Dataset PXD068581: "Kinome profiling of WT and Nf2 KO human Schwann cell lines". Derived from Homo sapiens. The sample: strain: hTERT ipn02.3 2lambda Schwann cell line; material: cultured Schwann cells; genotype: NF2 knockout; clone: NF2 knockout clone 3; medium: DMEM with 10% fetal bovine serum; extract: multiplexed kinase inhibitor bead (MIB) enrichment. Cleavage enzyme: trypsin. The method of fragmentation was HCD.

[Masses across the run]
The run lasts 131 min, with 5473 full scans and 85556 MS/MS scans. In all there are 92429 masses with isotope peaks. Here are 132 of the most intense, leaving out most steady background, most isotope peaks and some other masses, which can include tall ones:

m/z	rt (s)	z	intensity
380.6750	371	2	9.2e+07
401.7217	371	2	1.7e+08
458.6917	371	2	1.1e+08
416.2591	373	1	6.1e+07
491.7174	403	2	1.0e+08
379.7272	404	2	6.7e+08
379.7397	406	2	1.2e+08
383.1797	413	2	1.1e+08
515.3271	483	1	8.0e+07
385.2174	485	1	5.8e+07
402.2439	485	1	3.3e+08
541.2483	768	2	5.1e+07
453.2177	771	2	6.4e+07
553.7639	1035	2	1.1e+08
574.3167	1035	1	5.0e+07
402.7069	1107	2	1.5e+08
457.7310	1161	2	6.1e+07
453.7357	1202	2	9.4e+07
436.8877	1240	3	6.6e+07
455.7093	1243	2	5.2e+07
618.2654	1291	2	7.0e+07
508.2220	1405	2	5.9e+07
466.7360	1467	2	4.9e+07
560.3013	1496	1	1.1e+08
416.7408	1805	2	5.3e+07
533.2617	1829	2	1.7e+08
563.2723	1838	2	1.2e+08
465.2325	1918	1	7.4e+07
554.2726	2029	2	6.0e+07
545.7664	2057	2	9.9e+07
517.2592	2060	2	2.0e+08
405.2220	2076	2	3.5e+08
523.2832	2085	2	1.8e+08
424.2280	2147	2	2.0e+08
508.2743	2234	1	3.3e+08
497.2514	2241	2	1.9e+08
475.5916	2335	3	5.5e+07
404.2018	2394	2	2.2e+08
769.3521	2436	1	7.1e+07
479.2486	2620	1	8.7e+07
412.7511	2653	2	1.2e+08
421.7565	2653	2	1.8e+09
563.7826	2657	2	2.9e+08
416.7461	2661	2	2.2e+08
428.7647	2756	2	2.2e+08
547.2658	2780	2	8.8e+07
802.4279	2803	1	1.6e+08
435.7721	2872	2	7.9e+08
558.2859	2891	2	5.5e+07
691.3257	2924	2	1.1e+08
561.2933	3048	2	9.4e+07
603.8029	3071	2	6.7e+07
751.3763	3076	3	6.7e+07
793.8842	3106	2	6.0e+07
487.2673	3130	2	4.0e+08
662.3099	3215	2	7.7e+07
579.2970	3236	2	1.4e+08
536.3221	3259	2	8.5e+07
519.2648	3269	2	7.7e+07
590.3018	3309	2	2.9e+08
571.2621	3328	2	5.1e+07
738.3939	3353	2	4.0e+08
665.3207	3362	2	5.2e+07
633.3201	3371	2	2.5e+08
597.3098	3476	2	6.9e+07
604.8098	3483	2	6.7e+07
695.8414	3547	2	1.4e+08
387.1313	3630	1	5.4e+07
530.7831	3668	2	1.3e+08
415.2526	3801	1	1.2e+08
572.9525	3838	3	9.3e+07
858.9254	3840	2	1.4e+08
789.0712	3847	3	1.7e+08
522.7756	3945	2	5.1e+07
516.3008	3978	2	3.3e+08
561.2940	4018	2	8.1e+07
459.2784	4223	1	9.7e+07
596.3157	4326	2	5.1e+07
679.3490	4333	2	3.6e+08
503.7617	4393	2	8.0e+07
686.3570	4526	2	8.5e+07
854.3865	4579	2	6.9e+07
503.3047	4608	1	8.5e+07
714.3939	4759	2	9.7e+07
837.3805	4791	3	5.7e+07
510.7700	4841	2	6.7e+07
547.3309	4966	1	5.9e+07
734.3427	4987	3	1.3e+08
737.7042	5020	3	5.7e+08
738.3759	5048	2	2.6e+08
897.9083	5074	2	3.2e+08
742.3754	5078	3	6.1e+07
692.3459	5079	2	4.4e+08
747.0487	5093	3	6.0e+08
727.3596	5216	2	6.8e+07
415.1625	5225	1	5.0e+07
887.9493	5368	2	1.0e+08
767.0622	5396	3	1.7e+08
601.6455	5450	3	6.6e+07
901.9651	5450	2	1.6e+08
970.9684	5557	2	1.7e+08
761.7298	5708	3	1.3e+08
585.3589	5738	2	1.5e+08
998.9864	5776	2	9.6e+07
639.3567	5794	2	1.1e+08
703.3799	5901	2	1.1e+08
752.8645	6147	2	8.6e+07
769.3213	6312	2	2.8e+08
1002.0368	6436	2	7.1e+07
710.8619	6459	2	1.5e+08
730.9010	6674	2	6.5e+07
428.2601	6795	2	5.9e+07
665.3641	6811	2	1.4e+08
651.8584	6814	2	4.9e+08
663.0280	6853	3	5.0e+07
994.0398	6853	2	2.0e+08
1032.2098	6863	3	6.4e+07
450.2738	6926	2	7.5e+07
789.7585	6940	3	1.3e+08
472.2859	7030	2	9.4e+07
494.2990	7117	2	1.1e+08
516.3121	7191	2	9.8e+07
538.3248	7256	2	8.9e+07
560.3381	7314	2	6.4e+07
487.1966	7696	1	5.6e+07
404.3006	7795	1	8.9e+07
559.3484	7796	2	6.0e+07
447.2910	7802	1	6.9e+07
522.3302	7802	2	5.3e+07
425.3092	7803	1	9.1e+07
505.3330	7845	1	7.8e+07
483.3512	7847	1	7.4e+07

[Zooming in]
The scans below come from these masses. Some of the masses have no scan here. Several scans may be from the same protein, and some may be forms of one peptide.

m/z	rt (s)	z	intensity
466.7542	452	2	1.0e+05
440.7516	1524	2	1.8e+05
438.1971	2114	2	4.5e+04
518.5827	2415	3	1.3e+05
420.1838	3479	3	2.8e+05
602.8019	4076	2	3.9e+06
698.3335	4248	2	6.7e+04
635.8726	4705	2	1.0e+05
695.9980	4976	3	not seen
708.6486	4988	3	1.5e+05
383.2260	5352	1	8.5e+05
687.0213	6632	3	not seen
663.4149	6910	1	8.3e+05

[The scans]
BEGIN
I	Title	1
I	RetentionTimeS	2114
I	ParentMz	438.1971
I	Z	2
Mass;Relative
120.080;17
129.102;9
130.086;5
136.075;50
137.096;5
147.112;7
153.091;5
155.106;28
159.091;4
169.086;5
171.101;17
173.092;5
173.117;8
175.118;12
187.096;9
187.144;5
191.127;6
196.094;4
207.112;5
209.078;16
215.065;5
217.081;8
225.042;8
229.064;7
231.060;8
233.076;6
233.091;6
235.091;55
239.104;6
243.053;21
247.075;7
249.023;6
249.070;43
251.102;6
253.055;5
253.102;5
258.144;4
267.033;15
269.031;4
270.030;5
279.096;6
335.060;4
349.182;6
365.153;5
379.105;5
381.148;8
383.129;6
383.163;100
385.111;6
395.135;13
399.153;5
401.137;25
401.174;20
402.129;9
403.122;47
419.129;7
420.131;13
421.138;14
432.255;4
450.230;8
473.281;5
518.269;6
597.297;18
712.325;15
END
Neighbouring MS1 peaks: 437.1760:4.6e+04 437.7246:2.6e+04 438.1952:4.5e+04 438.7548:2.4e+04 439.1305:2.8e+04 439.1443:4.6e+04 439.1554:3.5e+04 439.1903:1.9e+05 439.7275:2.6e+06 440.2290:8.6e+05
Best hit: YDFTSSR (98%)
Source protein: Very-long-chain enoyl-CoA reductase (TECR, Q9NZ01)
Identified fragments: Imm-Y at 136.075, y5 at 597.297, Imm-F at 120.080, y6 at 712.325, y1 at 175.118, y4 at 450.230, a2 at 251.102, b2 at 279.096, y3 at 349.182

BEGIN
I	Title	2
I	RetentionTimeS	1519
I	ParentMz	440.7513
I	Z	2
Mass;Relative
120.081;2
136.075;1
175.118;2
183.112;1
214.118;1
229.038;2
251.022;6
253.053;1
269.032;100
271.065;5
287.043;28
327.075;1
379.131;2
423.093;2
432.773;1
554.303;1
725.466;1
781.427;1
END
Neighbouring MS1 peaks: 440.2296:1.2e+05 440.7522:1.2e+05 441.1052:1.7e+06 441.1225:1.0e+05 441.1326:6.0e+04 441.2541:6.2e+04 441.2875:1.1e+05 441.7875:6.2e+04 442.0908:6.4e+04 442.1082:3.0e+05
Best hit: VNLLHER (90%)
Source protein: Protein Niban 1 (NIBAN1, Q9BZQ8)
Identified fragments: y1 at 175.118, b2 at 214.118, y4 at 554.303, y6 at 781.427

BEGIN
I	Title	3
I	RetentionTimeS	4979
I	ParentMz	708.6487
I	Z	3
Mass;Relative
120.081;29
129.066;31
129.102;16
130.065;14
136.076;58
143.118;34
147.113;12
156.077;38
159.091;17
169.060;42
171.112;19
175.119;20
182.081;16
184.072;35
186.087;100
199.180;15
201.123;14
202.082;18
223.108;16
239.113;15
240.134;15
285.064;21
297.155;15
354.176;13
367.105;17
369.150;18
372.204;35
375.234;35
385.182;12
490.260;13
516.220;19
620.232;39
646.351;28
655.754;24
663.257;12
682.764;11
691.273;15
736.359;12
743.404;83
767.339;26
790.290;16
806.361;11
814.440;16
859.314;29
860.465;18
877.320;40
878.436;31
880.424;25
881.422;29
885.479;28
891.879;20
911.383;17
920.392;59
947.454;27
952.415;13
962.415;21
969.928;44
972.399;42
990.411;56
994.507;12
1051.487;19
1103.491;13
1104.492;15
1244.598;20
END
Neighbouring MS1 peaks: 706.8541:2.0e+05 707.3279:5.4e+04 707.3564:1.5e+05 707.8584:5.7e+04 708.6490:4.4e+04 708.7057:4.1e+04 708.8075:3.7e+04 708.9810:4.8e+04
Best hit: GQVGGDVNVEMDAAPGVDLSR with a calcium ion in place of two protons (+37.947 Da) (unlocalised) (90%)
Source protein: Keratin, type I cytoskeletal 14 (KRT14, P02533) (or a close relative), a common contaminant
Identified fragments: b2 at 186.087, y7 at 743.404, y18++ at 920.392, y19++ at 969.928, b2-NH3 at 169.060, y3 at 375.234, y7++ at 372.204, y9 at 885.479, y6 at 646.351, y17++ at 891.879, y1 at 175.119, y18-H2O++ at 911.383, y8 at 814.440, int. AAP at 240.134, int. AAPG at 297.155, y4 at 490.260

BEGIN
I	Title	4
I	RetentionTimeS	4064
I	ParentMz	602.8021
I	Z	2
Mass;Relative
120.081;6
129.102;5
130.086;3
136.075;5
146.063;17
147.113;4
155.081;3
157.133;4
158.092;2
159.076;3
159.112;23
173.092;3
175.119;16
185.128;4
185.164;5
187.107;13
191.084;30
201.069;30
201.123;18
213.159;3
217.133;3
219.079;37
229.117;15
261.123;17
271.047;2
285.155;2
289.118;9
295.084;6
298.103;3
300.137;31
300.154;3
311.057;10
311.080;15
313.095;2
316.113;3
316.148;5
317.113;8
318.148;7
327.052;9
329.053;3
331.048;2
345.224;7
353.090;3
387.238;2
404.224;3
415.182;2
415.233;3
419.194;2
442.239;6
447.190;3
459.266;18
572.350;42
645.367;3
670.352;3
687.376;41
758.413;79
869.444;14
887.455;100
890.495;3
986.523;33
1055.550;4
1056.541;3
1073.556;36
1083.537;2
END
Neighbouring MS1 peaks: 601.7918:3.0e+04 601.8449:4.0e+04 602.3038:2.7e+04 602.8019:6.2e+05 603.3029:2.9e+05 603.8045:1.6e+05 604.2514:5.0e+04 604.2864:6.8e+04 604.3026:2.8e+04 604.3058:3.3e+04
Best hit: MSVEADINGLR (99%)
Source protein: Keratin, type I cytoskeletal 14 (KRT14, P02533) (or a close relative), a common contaminant
Identified fragments: y8 at 887.455, y7 at 758.413, y5 at 572.350, y6 at 687.376, b2 at 219.079, y10 at 1073.556, y9 at 986.523, b3-H2O at 300.137, b2-H2O at 201.069, a2 at 191.084, int. SV-CO at 159.112, y4 at 459.266, int. VE-CO at 201.123, y1 at 175.119, int. VE at 229.117, y8-H2O at 869.444, int. SV at 187.107, y3 at 345.224, b3 at 318.148, y4-NH3 at 442.239, int. SVE at 316.148, y10-H2O at 1055.550, b4 at 447.190, y6-NH3 at 670.352, int. VEA at 300.154, int. EAD at 316.113, int. EAD-H2O at 298.103, y1-NH3 at 158.092, a4 at 419.194, int. ING at 285.155, int. VEAD at 415.182

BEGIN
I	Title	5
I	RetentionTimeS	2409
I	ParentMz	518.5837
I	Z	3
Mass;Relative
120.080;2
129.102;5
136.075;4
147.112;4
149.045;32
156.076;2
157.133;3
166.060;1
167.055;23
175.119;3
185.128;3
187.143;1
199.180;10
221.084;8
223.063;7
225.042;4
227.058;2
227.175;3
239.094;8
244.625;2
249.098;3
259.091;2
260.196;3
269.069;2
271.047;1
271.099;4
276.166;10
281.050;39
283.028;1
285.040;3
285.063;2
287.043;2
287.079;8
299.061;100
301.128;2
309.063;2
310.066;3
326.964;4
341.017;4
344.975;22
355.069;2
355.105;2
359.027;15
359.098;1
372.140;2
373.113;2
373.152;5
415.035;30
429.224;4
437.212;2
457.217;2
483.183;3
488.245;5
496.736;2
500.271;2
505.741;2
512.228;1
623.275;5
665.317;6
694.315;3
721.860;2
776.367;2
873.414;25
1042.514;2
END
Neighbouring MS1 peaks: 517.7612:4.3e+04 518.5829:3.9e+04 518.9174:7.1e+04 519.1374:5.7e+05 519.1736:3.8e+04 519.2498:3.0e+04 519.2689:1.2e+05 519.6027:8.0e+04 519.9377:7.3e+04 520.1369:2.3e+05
Best hit: TC(cam)LHPQESLPDTR (30%); none of these (70%)
Source protein: Cyclin-T1 (CCNT1, O60563), if the peptide is right
Identified fragments: y2 at 276.166, y4 at 488.245, y1 at 175.119, y4++ at 244.625, y9 at 1042.514, b4 at 512.228

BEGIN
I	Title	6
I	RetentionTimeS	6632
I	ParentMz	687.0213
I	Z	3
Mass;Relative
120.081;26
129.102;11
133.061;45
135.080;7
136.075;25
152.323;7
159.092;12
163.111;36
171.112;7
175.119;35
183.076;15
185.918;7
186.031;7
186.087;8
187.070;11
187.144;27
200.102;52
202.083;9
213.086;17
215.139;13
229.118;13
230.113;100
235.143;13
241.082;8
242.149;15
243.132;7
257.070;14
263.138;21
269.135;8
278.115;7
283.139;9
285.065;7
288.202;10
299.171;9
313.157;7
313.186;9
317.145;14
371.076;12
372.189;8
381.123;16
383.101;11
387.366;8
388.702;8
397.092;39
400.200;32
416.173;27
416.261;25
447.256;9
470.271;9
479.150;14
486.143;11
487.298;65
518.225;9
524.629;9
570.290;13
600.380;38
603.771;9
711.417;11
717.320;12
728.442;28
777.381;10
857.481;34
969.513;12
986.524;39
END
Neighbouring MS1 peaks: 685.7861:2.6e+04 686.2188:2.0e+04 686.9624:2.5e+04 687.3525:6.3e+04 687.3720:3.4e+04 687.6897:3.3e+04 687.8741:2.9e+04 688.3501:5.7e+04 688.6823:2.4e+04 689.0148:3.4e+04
Best hit: AQIQEM(ox)IGSVEEQLAQLR (99%)
Source protein: Keratin, type I cytoskeletal 14 (KRT14, P02533) (or a close relative), a common contaminant
Identified fragments: y4 at 487.298, b2 at 200.102, y8 at 986.524, y5 at 600.380, y1 at 175.119, y7 at 857.481, y6 at 728.442, y3 at 416.261, b2-NH3 at 183.076, b5 at 570.290, b6 at 717.320, y6-NH3 at 711.417, y2 at 288.202, b3 at 313.186, y4-NH3 at 470.271, int. IQEM(ox) at 518.225

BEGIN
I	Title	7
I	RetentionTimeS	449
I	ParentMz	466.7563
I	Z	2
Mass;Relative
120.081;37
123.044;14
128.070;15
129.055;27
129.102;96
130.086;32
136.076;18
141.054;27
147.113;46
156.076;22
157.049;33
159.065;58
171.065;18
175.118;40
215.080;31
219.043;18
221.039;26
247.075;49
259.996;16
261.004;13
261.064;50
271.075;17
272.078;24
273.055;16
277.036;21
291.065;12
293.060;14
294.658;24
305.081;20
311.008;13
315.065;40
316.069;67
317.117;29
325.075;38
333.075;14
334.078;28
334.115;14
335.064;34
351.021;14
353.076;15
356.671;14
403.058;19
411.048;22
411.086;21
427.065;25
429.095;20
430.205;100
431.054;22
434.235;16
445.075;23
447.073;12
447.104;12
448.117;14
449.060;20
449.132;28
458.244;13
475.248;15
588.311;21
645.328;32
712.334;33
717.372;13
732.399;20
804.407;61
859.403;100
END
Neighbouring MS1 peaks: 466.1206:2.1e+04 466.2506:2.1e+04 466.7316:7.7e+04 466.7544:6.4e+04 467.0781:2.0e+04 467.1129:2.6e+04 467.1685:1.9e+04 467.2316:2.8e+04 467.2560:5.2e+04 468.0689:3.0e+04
Best hit: KSELEQAK (90%)
Source protein: Ecto-NOX disulfide-thiol exchanger 1 (ENOX1, Q8TC92)
Identified fragments: y1-H2O at 129.102, y7 at 804.407, y1 at 147.113, y1-NH3 at 130.086, y4 at 475.248, precursor-NH3++ at 458.244, y6 at 717.372

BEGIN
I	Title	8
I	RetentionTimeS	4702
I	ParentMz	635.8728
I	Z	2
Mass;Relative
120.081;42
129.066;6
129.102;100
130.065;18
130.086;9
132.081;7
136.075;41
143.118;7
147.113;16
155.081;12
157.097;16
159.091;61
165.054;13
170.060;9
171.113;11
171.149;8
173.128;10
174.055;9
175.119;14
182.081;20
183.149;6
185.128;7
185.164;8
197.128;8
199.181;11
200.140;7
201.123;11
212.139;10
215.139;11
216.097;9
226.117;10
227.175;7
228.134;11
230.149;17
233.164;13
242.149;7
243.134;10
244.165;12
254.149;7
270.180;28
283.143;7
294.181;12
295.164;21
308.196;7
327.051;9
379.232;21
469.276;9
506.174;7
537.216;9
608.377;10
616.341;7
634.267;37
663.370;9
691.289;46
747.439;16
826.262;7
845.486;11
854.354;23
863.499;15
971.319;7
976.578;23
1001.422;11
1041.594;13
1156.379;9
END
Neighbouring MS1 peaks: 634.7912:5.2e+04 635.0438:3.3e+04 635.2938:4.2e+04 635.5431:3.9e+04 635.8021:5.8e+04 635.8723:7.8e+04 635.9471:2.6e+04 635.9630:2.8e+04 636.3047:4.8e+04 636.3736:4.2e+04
Best hit: TKPPLAPGTILY (85%); none of these (15%)
Source protein: Protein Niban 1 (NIBAN1, Q9BZQ8)
Identified fragments: Imm-Y at 136.075, b10 at 976.578, y2 at 295.164, y1 at 182.081, b2 at 230.149, b9 at 863.499, y10 at 1041.594, b9-H2O at 845.486, b6 at 608.377, b2-H2O at 212.139, y6 at 663.370

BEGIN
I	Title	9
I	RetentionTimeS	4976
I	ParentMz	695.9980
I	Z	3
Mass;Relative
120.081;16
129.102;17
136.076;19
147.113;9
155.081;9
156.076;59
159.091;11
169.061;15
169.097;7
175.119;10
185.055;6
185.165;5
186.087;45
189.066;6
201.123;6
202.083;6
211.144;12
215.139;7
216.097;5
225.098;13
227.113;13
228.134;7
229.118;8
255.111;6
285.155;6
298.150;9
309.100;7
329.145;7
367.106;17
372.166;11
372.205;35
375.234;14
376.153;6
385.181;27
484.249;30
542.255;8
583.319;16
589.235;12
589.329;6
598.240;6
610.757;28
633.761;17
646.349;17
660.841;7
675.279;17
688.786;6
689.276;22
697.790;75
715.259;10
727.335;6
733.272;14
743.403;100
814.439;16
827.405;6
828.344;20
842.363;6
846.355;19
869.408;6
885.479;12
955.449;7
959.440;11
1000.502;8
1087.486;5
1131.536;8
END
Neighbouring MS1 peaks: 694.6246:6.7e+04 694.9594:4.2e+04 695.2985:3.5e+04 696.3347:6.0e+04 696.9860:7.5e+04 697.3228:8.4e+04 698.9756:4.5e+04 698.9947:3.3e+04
Relative to scan 3, this peptide measures about 37.95 Da lighter. Shared peaks include that scan's b2, y1, y3, y6, y7, y7++, y8 and y9.
Best hit: GQVGGDVNVEMDAAPGVDLSR (99%)
Source protein: Keratin, type I cytoskeletal 14 (KRT14, P02533) (or a close relative), a common contaminant
Identified fragments: y7 at 743.403, b2 at 186.087, y7++ at 372.205, y6 at 646.349, y8 at 814.439, b2-NH3 at 169.061, y3 at 375.234, y9 at 885.479, y1 at 175.119, y11 at 1131.536, y10 at 1000.502, int. DVN at 329.145, b10 at 955.449, y5 at 589.329, b8 at 727.335, b3 at 285.155

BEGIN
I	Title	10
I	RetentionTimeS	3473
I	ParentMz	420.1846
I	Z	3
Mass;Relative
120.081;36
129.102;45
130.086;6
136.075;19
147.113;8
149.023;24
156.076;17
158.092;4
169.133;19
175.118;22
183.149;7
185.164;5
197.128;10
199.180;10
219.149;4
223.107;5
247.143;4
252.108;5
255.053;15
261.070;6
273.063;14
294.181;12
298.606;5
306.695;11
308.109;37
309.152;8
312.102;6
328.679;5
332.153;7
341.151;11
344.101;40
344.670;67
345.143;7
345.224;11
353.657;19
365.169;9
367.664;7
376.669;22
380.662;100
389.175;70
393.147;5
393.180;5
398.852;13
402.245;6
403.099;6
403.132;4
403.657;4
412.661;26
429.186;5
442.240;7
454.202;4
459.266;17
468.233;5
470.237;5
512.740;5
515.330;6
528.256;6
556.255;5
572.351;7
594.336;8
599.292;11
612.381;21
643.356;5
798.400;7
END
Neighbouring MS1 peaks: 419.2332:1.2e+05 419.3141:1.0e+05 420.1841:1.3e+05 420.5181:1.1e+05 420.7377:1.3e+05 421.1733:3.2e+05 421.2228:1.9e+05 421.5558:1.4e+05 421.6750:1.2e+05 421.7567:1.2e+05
Best hit: M(ox)SVEADINGLR plus a calcium ion in place of two protons (+37.947 Da), site not determined (40%); none of these (60%)
Source protein: Keratin, type I cytoskeletal 14 (KRT14, P02533) (or a close relative), a common contaminant, if the peptide is right
Identified fragments: y1 at 175.118, y4 at 459.266, precursor-CH4SO+++ at 398.852, y3 at 345.224, y5 at 572.351, y4-NH3 at 442.240, y9++ at 512.740, y10++ at 556.255, y1-NH3 at 158.092, y8-H2O++ at 454.202

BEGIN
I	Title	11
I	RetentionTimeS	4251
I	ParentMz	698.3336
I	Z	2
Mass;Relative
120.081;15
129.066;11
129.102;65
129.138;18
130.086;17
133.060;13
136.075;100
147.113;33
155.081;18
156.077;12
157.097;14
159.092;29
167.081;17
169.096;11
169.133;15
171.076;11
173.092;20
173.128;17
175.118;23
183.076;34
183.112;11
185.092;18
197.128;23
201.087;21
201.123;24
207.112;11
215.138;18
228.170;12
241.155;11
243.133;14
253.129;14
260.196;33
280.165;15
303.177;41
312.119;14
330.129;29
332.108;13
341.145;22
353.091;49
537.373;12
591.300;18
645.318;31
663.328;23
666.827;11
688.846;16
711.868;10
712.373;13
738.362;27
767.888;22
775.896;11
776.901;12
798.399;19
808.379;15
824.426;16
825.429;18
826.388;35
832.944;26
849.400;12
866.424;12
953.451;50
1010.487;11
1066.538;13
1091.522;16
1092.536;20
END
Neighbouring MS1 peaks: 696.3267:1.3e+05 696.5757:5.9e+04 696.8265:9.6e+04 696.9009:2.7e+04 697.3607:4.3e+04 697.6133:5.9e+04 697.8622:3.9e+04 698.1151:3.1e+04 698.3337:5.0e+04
Best hit: EAELSQFSEDIK (99%)
Source protein: Protein Niban 1 (NIBAN1, Q9BZQ8)
Identified fragments: y1-H2O at 129.102, y8 at 953.451, b2-H2O at 183.076, y2 at 260.196, y1 at 147.113, b3 at 330.129, y6 at 738.362, b2 at 201.087, a2 at 173.092, y5 at 591.300, y1-NH3 at 130.086, Imm-F at 120.081, b3-H2O at 312.119, int. SED at 332.108, y9 at 1066.538, y7 at 866.424, y7-NH3 at 849.400

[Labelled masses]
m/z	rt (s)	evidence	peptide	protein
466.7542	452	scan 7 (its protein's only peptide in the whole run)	KSELEQAK	ENOX1 (rests on one peptide)
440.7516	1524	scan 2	VNLLHER	NIBAN1
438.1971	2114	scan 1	YDFTSSR	TECR
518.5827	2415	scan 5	TC(cam)LHPQESLPDTR (only a guess)	CCNT1, if the peptide is right
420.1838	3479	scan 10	M(ox)SVEADINGLR + a calcium ion in place of two protons (+37.947 Da) (site open) (only a guess)	KRT14 (or a close relative), a contaminant, if the peptide is right
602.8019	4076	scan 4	MSVEADINGLR	KRT14 (or a close relative), a contaminant
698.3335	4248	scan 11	EAELSQFSEDIK	NIBAN1
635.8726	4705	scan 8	TKPPLAPGTILY	NIBAN1
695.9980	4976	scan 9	GQVGGDVNVEMDAAPGVDLSR	KRT14 (or a close relative), a contaminant
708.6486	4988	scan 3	GQVGGDVNVEMDAAPGVDLSR and a calcium ion in place of two protons (+37.947 Da), position not fixed by the fragments	KRT14 (or a close relative), a contaminant
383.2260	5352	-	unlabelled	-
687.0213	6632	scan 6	AQIQEM(ox)IGSVEEQLAQLR	KRT14 (or a close relative), a contaminant
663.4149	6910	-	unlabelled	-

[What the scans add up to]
- Scans 2, 8 and 11: 3 peptides of Protein Niban 1 (NIBAN1, Q9BZQ8). These scans cover residues 61-84 and 413-419 of its 928 residues.
- Scans 3, 4, 6 and 9: 3 peptides of Keratin, type I cytoskeletal 14 (KRT14, P02533), a common contaminant. These scans cover residues 212-222, 262-282 and 371-388 of its 472 residues. 1 of the peptides could also come from a close relative. Scan 10 may belong here too.